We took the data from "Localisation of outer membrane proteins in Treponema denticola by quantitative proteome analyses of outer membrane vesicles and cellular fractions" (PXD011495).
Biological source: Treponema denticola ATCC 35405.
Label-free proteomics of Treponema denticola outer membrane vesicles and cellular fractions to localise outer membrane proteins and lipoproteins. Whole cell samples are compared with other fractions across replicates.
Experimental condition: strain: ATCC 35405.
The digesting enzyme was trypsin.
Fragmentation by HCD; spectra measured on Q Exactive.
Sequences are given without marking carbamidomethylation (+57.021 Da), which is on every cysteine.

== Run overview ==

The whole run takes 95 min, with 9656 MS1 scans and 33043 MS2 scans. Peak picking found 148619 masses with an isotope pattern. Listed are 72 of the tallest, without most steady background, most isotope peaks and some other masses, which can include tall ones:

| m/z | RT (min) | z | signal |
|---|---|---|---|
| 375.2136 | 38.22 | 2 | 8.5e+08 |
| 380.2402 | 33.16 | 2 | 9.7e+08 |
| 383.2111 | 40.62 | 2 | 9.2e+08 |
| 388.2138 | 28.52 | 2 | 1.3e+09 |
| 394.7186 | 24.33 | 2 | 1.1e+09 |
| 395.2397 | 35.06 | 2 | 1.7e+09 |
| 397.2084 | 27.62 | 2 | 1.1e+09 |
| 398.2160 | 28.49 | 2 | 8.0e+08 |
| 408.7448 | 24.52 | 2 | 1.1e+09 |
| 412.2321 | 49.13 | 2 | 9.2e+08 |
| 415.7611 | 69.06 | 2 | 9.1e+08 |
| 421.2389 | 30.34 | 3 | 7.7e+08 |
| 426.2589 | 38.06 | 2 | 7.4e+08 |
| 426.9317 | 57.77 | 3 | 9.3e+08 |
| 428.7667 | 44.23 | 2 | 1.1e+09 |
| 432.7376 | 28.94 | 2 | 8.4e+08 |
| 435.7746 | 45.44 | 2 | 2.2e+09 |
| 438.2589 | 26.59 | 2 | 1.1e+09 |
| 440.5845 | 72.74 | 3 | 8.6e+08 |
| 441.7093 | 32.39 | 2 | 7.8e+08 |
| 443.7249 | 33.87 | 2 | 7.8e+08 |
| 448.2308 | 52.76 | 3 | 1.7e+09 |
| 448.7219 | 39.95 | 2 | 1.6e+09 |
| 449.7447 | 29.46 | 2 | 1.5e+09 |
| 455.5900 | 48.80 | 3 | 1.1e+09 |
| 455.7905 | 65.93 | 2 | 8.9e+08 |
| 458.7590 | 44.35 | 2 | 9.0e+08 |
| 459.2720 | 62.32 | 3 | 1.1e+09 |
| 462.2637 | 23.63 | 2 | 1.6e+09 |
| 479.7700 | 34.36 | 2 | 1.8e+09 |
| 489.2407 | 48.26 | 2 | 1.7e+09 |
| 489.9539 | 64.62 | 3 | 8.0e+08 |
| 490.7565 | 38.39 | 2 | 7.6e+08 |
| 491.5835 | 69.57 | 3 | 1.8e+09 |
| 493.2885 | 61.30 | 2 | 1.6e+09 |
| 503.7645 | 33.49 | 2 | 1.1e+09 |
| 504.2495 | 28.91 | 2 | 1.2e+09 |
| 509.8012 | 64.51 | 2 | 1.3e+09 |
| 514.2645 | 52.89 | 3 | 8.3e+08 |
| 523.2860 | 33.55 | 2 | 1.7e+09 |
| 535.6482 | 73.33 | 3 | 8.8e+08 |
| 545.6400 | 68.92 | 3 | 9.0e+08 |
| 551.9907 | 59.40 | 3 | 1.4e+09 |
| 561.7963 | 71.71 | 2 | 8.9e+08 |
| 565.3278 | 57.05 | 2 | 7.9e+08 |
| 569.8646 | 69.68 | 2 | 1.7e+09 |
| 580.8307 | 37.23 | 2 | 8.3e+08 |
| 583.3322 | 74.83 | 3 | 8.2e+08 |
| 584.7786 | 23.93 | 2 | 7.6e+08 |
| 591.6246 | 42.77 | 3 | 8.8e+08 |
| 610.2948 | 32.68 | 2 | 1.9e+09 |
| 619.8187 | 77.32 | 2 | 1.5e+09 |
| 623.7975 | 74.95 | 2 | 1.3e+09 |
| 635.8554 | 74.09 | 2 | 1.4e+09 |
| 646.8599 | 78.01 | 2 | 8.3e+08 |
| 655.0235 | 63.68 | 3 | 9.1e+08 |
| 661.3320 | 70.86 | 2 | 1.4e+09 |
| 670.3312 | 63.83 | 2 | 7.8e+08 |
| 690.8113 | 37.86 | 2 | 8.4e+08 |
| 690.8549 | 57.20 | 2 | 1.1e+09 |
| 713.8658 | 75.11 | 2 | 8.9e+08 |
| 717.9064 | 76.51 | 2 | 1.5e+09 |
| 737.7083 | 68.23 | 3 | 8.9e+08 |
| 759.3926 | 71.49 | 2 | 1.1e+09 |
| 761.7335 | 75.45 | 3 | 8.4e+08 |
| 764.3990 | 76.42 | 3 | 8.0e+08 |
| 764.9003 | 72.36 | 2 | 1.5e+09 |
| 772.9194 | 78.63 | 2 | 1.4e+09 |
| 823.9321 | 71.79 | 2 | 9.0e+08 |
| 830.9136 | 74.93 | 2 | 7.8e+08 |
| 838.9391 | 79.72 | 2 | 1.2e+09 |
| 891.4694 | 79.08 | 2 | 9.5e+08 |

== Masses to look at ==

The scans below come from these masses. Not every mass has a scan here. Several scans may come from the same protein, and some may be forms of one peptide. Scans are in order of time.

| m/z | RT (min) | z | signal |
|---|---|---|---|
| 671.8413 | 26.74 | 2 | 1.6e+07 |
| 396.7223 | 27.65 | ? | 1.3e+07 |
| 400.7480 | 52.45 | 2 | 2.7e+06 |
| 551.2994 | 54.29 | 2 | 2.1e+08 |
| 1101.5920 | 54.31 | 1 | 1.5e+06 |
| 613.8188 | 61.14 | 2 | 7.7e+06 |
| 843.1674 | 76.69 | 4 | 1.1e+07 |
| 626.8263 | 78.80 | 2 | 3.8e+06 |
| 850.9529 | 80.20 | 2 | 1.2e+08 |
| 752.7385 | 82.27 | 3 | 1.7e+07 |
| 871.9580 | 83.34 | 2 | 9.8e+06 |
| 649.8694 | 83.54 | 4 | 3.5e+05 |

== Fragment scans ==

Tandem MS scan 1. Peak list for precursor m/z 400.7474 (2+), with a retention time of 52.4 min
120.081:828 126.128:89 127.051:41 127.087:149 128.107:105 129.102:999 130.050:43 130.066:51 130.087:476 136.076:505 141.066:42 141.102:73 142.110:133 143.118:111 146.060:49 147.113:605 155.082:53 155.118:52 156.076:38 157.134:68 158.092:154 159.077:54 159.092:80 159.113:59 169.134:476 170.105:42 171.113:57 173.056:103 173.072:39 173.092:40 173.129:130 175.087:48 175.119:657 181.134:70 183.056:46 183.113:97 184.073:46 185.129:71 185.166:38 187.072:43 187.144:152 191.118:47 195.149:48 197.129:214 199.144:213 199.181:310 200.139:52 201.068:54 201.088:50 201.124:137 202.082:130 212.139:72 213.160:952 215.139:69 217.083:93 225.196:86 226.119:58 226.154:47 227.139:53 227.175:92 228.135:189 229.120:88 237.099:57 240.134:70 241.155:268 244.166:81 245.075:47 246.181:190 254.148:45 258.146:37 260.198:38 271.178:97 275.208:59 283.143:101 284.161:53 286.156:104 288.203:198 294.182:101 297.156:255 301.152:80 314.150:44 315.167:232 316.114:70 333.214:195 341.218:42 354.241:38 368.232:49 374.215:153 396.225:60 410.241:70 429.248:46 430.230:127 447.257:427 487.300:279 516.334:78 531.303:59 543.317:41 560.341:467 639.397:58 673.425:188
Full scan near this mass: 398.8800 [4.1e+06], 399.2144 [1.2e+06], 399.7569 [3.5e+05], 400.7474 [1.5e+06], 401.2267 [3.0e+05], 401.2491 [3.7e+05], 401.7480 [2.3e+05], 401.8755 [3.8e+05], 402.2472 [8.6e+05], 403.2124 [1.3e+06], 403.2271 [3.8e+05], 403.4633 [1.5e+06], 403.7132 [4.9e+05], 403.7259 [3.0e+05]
Top candidate: [Delta:H(2)C(2)]-TLINSVK (0.85); else none of these (0.15)
Peak annotations: 129.102 is y1-H2O, 130.087 is y1-NH3, 147.113 is y1, 213.160 is a2, 241.155 is b2, 246.181 is y2, 297.156 is internal-INS-H2O, 301.152 is internal-NSV, 315.167 is internal-INS, 333.214 is y3, 341.218 is internal-LIN, 354.241 is b3, 429.248 is y4-H2O, 430.230 is y4-NH3, 447.257 is y4, 543.317 is y5-NH3, 560.341 is y5, 673.425 is y6

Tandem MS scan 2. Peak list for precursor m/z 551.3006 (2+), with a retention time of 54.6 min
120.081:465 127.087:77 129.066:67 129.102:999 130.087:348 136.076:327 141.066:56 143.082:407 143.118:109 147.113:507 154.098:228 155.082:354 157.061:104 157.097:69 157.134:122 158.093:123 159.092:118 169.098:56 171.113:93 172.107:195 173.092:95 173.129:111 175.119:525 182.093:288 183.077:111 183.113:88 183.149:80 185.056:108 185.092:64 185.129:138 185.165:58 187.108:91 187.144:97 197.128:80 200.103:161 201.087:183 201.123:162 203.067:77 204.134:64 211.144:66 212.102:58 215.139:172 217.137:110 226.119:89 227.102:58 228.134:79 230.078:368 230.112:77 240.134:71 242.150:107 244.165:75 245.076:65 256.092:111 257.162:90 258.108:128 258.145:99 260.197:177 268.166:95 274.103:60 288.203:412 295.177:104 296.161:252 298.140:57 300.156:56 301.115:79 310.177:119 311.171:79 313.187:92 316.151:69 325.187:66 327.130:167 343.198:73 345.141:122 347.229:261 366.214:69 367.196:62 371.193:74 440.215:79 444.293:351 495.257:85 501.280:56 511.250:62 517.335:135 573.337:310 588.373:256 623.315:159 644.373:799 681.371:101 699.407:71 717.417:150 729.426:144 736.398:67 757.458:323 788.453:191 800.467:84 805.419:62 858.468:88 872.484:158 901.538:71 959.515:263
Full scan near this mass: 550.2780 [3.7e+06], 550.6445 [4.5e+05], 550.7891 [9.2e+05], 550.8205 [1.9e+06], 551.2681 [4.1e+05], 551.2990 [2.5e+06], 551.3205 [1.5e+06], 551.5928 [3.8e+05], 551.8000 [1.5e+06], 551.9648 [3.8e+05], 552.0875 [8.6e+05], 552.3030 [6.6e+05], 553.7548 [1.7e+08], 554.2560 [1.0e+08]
Top candidate: AASDIAEGLVR (0.99)
Peak annotations: 143.082 is b2, 158.093 is y1-NH3, 175.119 is y1, 212.102 is b3-H2O, 230.112 is b3, 256.092 is internal-ASD-H2O, 257.162 is y2-NH3, 258.108 is internal-AEG, 274.103 is internal-ASD, 298.140 is internal-SDI-H2O, 300.156 is internal-DIA, 316.151 is internal-SDI, 327.130 is b4-H2O, 345.141 is b4, 371.193 is internal-IAEG, 440.215 is b5-H2O, 444.293 is y4, 511.250 is b6-H2O, 573.337 is y5, 644.373 is y6, 757.458 is y7, 872.484 is y8, 959.515 is y9
Looks chimeric with: QALAEAGLSLK (2+, m/z 550.82): 147.113 is y1, 200.103 is b2, 260.197 is y2, 313.187 is b3, 347.229 is y3, 517.335 is y5, 588.373 is y6, 717.417 is y7, 788.453 is y8, 901.538 is y9

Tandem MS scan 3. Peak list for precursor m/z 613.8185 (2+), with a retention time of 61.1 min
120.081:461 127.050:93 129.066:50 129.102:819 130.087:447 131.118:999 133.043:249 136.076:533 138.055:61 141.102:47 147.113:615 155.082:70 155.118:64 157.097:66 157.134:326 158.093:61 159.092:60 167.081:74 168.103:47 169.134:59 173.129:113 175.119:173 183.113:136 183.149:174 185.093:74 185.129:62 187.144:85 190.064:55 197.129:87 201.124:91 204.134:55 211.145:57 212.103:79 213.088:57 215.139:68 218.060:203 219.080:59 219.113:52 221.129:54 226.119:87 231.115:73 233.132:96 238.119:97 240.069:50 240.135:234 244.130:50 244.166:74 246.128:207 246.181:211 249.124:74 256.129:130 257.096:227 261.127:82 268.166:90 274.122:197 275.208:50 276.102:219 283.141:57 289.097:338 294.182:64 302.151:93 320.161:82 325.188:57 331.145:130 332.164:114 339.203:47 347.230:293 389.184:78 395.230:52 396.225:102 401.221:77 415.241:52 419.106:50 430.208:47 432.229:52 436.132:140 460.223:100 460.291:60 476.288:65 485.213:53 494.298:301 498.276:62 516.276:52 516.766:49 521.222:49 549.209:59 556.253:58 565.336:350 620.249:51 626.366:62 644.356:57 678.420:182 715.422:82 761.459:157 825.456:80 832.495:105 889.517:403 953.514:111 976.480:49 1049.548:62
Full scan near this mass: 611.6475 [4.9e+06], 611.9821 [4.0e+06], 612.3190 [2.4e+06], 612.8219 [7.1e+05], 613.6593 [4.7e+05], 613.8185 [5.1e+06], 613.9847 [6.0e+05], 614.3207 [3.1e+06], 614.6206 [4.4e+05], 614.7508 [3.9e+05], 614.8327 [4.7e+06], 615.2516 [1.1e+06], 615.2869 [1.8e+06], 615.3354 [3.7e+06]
Top candidate: LCGAM[Oxidation]IAFTVK (0.99)
Peak annotations: 120.081 is immonium F, 129.102 is y1-H2O, 130.087 is y1-NH3, 133.043 is immonium C(cam), 147.113 is y1, 246.128 is a2, 246.181 is y2, 274.122 is b2, 276.102 is internal-GAM[Oxidation], 289.097 is internal-CGA, 302.151 is internal-AFT-H2O, 320.161 is internal-AFT, 331.145 is b3, 332.164 is internal-AM[Oxidation]I, 347.230 is y3, 389.184 is internal-GAM[Oxidation]I, 436.132 is internal-CGAM[Oxidation], 476.288 is y4-H2O, 494.298 is y4, 565.336 is y5, 678.420 is y6, 761.459 is y7-CH4SO, 825.456 is y7, 832.495 is y8-CH4SO, 889.517 is y9-CH4SO, 953.514 is y9, 1049.548 is y10-CH4SO

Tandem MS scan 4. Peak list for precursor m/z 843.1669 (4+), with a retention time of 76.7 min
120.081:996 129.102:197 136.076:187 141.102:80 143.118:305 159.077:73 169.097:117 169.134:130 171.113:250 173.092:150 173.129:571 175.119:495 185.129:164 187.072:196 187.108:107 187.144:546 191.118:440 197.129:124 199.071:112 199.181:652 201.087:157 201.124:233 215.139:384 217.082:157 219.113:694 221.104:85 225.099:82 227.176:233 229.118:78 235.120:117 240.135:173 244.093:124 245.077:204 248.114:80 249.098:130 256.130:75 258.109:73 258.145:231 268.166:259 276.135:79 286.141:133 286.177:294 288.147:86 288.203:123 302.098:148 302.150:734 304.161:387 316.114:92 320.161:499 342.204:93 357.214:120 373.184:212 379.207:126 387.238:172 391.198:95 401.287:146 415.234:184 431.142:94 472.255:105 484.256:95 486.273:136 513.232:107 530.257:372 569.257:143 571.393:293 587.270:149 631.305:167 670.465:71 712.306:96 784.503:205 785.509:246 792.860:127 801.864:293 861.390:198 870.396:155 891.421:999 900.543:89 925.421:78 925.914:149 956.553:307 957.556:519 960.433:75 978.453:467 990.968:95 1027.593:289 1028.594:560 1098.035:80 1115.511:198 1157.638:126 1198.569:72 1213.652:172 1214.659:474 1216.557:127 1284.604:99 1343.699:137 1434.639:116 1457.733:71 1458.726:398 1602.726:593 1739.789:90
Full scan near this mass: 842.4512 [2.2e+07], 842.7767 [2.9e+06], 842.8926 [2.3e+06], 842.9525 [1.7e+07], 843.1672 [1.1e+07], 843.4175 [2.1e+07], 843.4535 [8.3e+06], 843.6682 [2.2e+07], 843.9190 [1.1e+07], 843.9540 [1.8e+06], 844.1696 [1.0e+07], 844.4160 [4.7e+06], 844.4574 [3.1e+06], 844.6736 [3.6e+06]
Top candidate: FATIAVSLGDAETLIQHPASMTHSPYTPEER (0.99)
Peak annotations: 120.081 is immonium F, 136.076 is immonium Y, 141.102 is internal-PA-CO, 143.118 is internal-AV-CO, 159.077 is internal-AS, 169.097 is internal-PA, 171.113 is internal-AV, 173.092 is internal-AT, 173.129 is internal-SL-CO, 175.119 is y1, 185.129 is internal-IA, 187.072 is internal-DA, 187.108 is internal-VS, 187.144 is internal-TI-CO, 191.118 is a2, 197.129 is internal-TI-H2O, 201.087 is internal-AE, 201.124 is internal-SL, 215.139 is internal-TI, 219.113 is b2, 225.099 is internal-HS, 235.120 is internal-HP, 240.135 is internal-AVS-H2O, 244.093 is internal-GDA, 256.130 is internal-PAS, 258.145 is internal-AVS, 268.166 is internal-ATI-H2O, 286.141 is internal-LGD, 286.177 is internal-ATI, 302.150 is b3-H2O, 304.161 is y2, 316.114 is internal-DAE, 320.161 is b3, 357.214 is internal-ATIA, 379.207 is internal-IQH, 415.234 is b4-H2O, 486.273 is b5-H2O, 513.232 is y4-NH3, 530.257 is y4, 631.305 is y5, 792.860 is y14-H2O^2, 801.864 is y14^2, 861.390 is y15-H2O^2, 870.396 is y15^2, 891.421 is y7, 925.421 is y16-H2O^2, 925.914 is y16-NH3^2, 978.453 is y8, 990.968 is y17^2, 1098.035 is y19^2, 1115.511 is y9, 1216.557 is y10, 1434.639 is y12, 1602.726 is y14, 1739.789 is y15
Looks chimeric with: LLDEGEAGDNVGLLLR (2+, m/z 842.45): 227.176 is b2, 288.203 is y2, 342.204 is b3, 401.287 is y3, 571.393 is y5, 670.465 is y6, 784.503 is y7, 956.553 is y9, 1027.593 is y10, 1213.652 is y12, 1457.733 is y14

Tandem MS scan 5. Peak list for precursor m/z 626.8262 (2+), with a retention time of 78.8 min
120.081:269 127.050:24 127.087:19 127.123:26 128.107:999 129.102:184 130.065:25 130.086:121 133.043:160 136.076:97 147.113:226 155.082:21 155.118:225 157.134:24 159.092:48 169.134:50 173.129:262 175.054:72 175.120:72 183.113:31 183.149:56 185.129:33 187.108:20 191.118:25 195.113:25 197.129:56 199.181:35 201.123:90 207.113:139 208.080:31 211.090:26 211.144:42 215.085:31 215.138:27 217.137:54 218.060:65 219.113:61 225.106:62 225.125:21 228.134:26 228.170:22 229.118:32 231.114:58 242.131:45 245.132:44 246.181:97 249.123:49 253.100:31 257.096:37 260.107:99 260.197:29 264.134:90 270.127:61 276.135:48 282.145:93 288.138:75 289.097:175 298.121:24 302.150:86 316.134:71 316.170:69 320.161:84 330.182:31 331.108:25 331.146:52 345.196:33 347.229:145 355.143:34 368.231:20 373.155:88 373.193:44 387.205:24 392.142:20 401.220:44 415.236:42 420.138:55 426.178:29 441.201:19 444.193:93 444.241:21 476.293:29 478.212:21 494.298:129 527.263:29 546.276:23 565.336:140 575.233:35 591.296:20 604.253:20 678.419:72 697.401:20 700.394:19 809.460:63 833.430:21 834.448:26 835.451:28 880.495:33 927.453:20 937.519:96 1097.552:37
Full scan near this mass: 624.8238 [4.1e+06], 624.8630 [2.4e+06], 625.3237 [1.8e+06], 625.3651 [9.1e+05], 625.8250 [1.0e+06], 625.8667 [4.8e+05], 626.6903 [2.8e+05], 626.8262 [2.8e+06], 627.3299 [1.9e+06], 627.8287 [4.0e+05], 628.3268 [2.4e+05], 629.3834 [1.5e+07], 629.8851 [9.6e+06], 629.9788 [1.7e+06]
Compared with scan 3, this peptide measures about 26.02 Da heavier. The peaks in common include that scan's y1, y2, y3, y4, y5 and y6.
Top candidate: [Acetyl]-LCGAMIAFTVK (0.90)
Peak annotations: 120.081 is immonium F, 128.107 is a1, 129.102 is y1-H2O, 130.086 is y1-NH3, 133.043 is immonium C(cam), 147.113 is y1, 157.134 is internal-IA-CO, 173.129 is internal-TV-CO, 183.113 is internal-TV-H2O, 185.129 is internal-IA, 191.118 is internal-AF-CO, 201.123 is internal-TV, 217.137 is internal-MI-CO, 218.060 is internal-CG, 219.113 is internal-AF, 228.170 is y2-H2O, 231.114 is internal-FT-H2O, 245.132 is internal-MI, 246.181 is y2, 249.123 is internal-FT, 260.107 is internal-GAM, 288.138 is a2, 289.097 is internal-CGA, 298.121 is b2-H2O, 302.150 is internal-AFT-H2O, 316.134 is b2, 316.170 is internal-AMI, 320.161 is internal-AFT, 347.229 is y3, 355.143 is b3-H2O, 373.155 is b3, 373.193 is internal-GAMI, 387.205 is internal-AMIA, 420.138 is internal-CGAM, 426.178 is b4-H2O, 444.193 is b4, 476.293 is y4-H2O, 494.298 is y4, 565.336 is y5, 575.233 is b5, 678.419 is y6, 809.460 is y7, 880.495 is y8, 937.519 is y9, 1097.552 is y10

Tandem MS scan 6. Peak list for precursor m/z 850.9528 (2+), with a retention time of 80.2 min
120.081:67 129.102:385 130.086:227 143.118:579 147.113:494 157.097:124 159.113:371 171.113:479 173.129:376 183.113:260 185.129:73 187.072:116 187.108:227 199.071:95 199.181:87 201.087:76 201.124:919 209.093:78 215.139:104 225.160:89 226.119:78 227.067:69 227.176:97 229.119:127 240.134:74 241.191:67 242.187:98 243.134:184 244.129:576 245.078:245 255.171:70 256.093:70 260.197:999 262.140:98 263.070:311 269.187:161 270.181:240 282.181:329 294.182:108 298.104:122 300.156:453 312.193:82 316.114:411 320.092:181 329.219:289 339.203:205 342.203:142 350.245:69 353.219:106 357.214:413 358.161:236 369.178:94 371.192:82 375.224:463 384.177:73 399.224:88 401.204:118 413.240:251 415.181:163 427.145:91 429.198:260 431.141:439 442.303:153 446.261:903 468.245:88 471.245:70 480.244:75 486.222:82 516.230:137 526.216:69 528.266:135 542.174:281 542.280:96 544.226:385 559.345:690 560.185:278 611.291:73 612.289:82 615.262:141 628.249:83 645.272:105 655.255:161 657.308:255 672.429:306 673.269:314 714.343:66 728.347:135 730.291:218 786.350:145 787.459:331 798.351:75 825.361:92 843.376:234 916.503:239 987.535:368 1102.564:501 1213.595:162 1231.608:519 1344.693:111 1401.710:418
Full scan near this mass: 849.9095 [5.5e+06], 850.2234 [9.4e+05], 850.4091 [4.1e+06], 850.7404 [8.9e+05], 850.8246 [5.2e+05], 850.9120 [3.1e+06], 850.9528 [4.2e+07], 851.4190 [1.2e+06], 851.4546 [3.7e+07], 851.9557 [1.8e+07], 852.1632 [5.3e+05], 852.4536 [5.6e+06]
Top candidate: LSVGLEDAEDIIADLK (0.99)
Peak annotations: 129.102 is y1-H2O, 130.086 is y1-NH3, 143.118 is internal-GL-CO, 147.113 is y1, 157.097 is internal-VG, 159.113 is internal-SV-CO, 171.113 is internal-GL, 173.129 is a2, 183.113 is b2-H2O, 185.129 is internal-IA, 187.072 is internal-DA, 187.108 is internal-SV, 199.181 is internal-II-CO, 201.087 is internal-AE, 201.124 is b2, 215.139 is internal-LE-CO, 226.119 is internal-SVG-H2O, 227.067 is internal-ED-H2O, 227.176 is internal-II, 229.119 is internal-DI, 242.187 is y2-H2O, 243.134 is internal-LE, 244.129 is internal-SVG, 245.078 is internal-ED, 260.197 is y2, 270.181 is internal-VGL, 282.181 is b3-H2O, 298.104 is internal-EDA-H2O, 300.156 is internal-GLE, 316.114 is internal-EDA, 329.219 is a4, 339.203 is b4-H2O, 342.203 is internal-DII, 357.214 is b4, 358.161 is internal-LED, 375.224 is y3, 399.224 is internal-VGLE, 413.240 is internal-DIIA, 415.181 is internal-GLED, 429.198 is internal-LEDA, 431.141 is internal-DAED, 446.261 is y4, 471.245 is internal-EDII, 559.345 is y5, 672.429 is y6, 787.459 is y7, 916.503 is y8, 987.535 is y9, 1102.564 is y10, 1213.595 is y11-H2O, 1231.608 is y11, 1344.693 is y12, 1401.710 is y13

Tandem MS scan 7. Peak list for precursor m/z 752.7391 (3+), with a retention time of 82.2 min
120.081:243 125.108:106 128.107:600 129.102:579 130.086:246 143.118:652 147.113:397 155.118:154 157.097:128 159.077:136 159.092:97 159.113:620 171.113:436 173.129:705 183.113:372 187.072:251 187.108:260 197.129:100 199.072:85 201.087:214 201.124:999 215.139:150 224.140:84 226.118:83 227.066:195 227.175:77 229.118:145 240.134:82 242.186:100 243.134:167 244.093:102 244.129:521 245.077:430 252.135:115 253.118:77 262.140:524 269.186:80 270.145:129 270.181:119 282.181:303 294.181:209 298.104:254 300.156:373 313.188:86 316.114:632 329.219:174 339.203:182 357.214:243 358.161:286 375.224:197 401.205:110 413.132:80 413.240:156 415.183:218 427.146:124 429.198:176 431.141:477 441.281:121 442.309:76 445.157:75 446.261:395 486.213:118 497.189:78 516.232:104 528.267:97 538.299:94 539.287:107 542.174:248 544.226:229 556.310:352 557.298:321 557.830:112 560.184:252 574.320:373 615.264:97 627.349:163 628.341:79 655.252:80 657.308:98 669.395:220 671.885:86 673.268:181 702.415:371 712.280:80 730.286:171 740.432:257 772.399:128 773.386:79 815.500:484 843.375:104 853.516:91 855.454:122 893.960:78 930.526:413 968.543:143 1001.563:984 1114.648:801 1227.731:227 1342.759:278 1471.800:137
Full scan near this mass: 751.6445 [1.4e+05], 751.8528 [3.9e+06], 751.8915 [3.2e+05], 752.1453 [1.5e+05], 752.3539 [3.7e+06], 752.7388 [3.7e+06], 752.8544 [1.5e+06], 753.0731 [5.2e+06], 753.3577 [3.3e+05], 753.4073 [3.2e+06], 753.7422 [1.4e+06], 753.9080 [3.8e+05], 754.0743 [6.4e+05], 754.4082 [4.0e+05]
Against scan 6, the neutral mass is about 555.30 Da heavier. Shared peaks include that scan's b2, b4 and y1. Moved by the same mass: that scan's y2 to 815.500 (y7 here), y3 to 930.526 (y8 here), y4 to 1001.563 (y9 here), y5 to 1114.648 (y10 here), y6 to 1227.731 (y11 here).
Top candidate: LSVGLEDAEDIIADLKQALDK (0.99)
Peak annotations: 129.102 is y1-H2O, 130.086 is y1-NH3, 143.118 is internal-GL-CO, 147.113 is y1, 157.097 is internal-VG, 159.077 is internal-DA-CO, 159.113 is internal-SV-CO, 171.113 is internal-GL, 173.129 is a2, 183.113 is b2-H2O, 187.072 is internal-DA, 187.108 is internal-SV, 201.087 is internal-AE, 201.124 is b2, 215.139 is internal-LE-CO, 227.066 is internal-ED-H2O, 227.175 is internal-II, 229.118 is internal-DI, 242.186 is internal-LK, 243.134 is internal-LE, 244.129 is y2-H2O, 245.077 is internal-ED, 262.140 is y2, 270.181 is internal-VGL, 282.181 is b3-H2O, 298.104 is internal-EDA-H2O, 300.156 is internal-GLE, 313.188 is internal-QAL, 316.114 is internal-EDA, 329.219 is a4, 339.203 is b4-H2O, 357.214 is b4, 358.161 is internal-LED, 375.224 is y3, 413.240 is internal-DIIA, 415.183 is internal-GLED, 429.198 is internal-LEDA, 431.141 is internal-DAED, 441.281 is internal-LKQA, 445.157 is internal-EDAE, 446.261 is y4, 556.310 is y5-H2O, 557.298 is y5-NH3, 557.830 is y10^2, 574.320 is y5, 671.885 is y12^2, 702.415 is y6, 815.500 is y7, 893.960 is y16^2, 930.526 is y8, 1001.563 is y9, 1114.648 is y10, 1227.731 is y11, 1342.759 is y12, 1471.800 is y13

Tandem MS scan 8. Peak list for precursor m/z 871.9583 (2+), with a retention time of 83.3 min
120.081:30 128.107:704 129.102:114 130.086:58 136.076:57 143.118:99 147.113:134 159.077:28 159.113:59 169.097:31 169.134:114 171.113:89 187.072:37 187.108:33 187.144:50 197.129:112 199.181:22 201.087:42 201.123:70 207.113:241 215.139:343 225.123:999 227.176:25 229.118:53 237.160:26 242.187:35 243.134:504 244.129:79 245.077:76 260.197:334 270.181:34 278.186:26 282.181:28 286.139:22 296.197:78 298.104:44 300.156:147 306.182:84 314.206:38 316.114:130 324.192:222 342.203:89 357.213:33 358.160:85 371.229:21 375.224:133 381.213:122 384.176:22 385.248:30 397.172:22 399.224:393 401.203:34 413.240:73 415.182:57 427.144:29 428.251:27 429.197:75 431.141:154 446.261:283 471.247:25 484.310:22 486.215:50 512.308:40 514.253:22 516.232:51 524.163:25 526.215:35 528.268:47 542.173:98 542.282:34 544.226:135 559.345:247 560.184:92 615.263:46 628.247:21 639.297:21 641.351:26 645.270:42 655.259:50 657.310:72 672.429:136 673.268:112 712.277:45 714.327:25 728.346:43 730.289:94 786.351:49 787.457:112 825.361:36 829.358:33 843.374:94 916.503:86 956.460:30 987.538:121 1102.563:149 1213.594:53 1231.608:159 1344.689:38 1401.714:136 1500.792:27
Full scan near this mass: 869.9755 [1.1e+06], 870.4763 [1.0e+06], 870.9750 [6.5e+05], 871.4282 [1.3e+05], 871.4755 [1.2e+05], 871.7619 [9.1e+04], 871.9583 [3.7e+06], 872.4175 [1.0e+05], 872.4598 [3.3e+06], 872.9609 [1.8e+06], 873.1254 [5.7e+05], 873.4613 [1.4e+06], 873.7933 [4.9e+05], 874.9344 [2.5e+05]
Compared with scan 6, this peptide measures about 42.01 Da heavier. Shared peaks include that scan's y6, y7, y8, y9, y10, y11, y12 and y13. Moved by the same mass: scan 6's b2 to 243.134, b4 to 399.224.
Top candidate: [Acetyl]-LSVGLEDAEDIIADLK (0.85); else none of these (0.15)
Peak annotations: 128.107 is a1, 129.102 is y1-H2O, 130.086 is y1-NH3, 143.118 is internal-GL-CO, 147.113 is y1, 159.077 is internal-DA-CO, 159.113 is internal-SV-CO, 169.097 is internal-SV-H2O, 171.113 is internal-GL, 187.072 is internal-DA, 187.108 is internal-SV, 199.181 is internal-II-CO, 201.087 is internal-AE, 201.123 is internal-DI-CO, 215.139 is a2, 225.123 is b2-H2O, 227.176 is internal-II, 229.118 is internal-DI, 242.187 is y2-H2O, 243.134 is b2, 244.129 is internal-SVG, 245.077 is internal-ED, 260.197 is y2, 270.181 is internal-VGL, 298.104 is internal-EDA-H2O, 300.156 is internal-GLE, 314.206 is a3, 316.114 is internal-EDA, 324.192 is b3-H2O, 342.203 is b3, 357.213 is y3-H2O, 358.160 is internal-LED, 371.229 is a4, 375.224 is y3, 381.213 is b4-H2O, 399.224 is b4, 413.240 is internal-DIIA, 415.182 is internal-GLED, 428.251 is y4-H2O, 429.197 is internal-LEDA, 431.141 is internal-DAED, 446.261 is y4, 471.247 is internal-EDII, 484.310 is a5, 512.308 is b5, 559.345 is y5, 641.351 is b6, 672.429 is y6, 787.457 is y7, 916.503 is y8, 956.460 is b9, 987.538 is y9, 1102.563 is y10, 1213.594 is y11-H2O, 1231.608 is y11, 1344.689 is y12, 1401.714 is y13, 1500.792 is y14

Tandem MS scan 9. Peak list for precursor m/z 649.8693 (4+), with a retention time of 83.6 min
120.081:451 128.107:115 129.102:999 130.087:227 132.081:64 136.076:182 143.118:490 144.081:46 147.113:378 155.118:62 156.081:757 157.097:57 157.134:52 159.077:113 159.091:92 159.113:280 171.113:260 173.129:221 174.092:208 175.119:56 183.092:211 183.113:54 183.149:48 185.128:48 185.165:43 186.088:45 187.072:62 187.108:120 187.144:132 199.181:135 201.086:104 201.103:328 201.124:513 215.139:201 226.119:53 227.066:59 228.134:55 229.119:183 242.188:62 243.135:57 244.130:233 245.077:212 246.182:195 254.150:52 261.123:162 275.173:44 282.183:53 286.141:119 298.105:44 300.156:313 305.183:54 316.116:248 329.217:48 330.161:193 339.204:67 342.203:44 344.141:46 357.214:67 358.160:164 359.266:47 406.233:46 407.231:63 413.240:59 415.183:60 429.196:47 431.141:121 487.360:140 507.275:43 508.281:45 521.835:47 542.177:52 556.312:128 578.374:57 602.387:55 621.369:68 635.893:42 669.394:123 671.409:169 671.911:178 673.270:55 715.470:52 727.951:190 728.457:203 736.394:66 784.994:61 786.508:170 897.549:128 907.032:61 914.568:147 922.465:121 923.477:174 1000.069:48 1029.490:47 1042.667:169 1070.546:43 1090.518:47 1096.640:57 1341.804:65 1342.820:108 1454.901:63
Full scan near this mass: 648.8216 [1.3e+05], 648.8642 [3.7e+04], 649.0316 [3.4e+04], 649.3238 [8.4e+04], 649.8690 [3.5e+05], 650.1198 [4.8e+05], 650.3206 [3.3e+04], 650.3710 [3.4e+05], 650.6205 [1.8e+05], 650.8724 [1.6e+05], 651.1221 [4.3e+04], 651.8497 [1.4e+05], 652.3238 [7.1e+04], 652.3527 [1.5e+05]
Against scan 7, the neutral mass is about 340.25 Da heavier. Shared peaks include scan 7's b2, b4 and y1. Shifted by that mass: that scan's y2 to 602.387 (y5 here), y3 to 715.470 (y6 here), y4 to 786.508 (y7 here), y5 to 914.568 (y8 here), y6 to 1042.667 (y9 here).
Top candidate: LSVGLEDAEDIIADLKQALDKLVK (0.99)
Peak annotations: 129.102 is y1-H2O, 130.087 is y1-NH3, 147.113 is y1, 173.129 is a2, 183.113 is b2-H2O, 201.124 is b2, 226.119 is internal-SVG-H2O, 244.130 is internal-SVG, 246.182 is y2, 282.183 is b3-H2O, 298.105 is internal-EDA-H2O, 300.156 is internal-GLE, 316.116 is internal-EDA, 329.217 is a4, 339.204 is b4-H2O, 342.203 is internal-DII, 357.214 is b4, 358.160 is internal-LED, 359.266 is y3, 413.240 is internal-DIIA, 415.183 is internal-GLED, 429.196 is internal-LEDA, 431.141 is internal-DAED, 487.360 is y4, 521.835 is y9^2, 578.374 is y10^2, 602.387 is y5, 635.893 is y11^2, 671.409 is y12^2, 671.911 is y12^2 iso1, 715.470 is y6, 727.951 is y13^2, 728.457 is y13^2 iso1, 786.508 is y7, 897.549 is y8-NH3, 914.568 is y8, 1042.667 is y9, 1341.804 is y12, 1454.901 is y13

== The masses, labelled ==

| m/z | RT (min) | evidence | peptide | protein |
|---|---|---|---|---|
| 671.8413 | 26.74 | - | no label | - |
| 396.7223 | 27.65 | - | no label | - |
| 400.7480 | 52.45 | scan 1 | [Delta:H(2)C(2)]-TLINSVK | megL |
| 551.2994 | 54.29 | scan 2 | AASDIAEGLVR | megL |
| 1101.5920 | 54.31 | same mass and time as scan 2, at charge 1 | AASDIAEGLVR | megL |
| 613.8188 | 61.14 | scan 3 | LCGAM[Oxidation]IAFTVK | megL |
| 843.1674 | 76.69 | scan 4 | FATIAVSLGDAETLIQHPASMTHSPYTPEER | megL |
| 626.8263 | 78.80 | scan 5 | [Acetyl]-LCGAMIAFTVK | megL |
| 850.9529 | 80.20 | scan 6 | LSVGLEDAEDIIADLK | megL |
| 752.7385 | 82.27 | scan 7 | LSVGLEDAEDIIADLKQALDK | megL |
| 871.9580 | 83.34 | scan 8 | [Acetyl]-LSVGLEDAEDIIADLK | megL |
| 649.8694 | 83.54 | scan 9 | LSVGLEDAEDIIADLKQALDKLVK | megL |

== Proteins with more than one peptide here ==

- Scans 1, 2, 3, 4, 5, 6, 7, 8 and 9: 7 peptides of L-methionine gamma-lyase (megL, Q73KL7). These scans cover residues 311-321 and 329-401 of its 401 residues.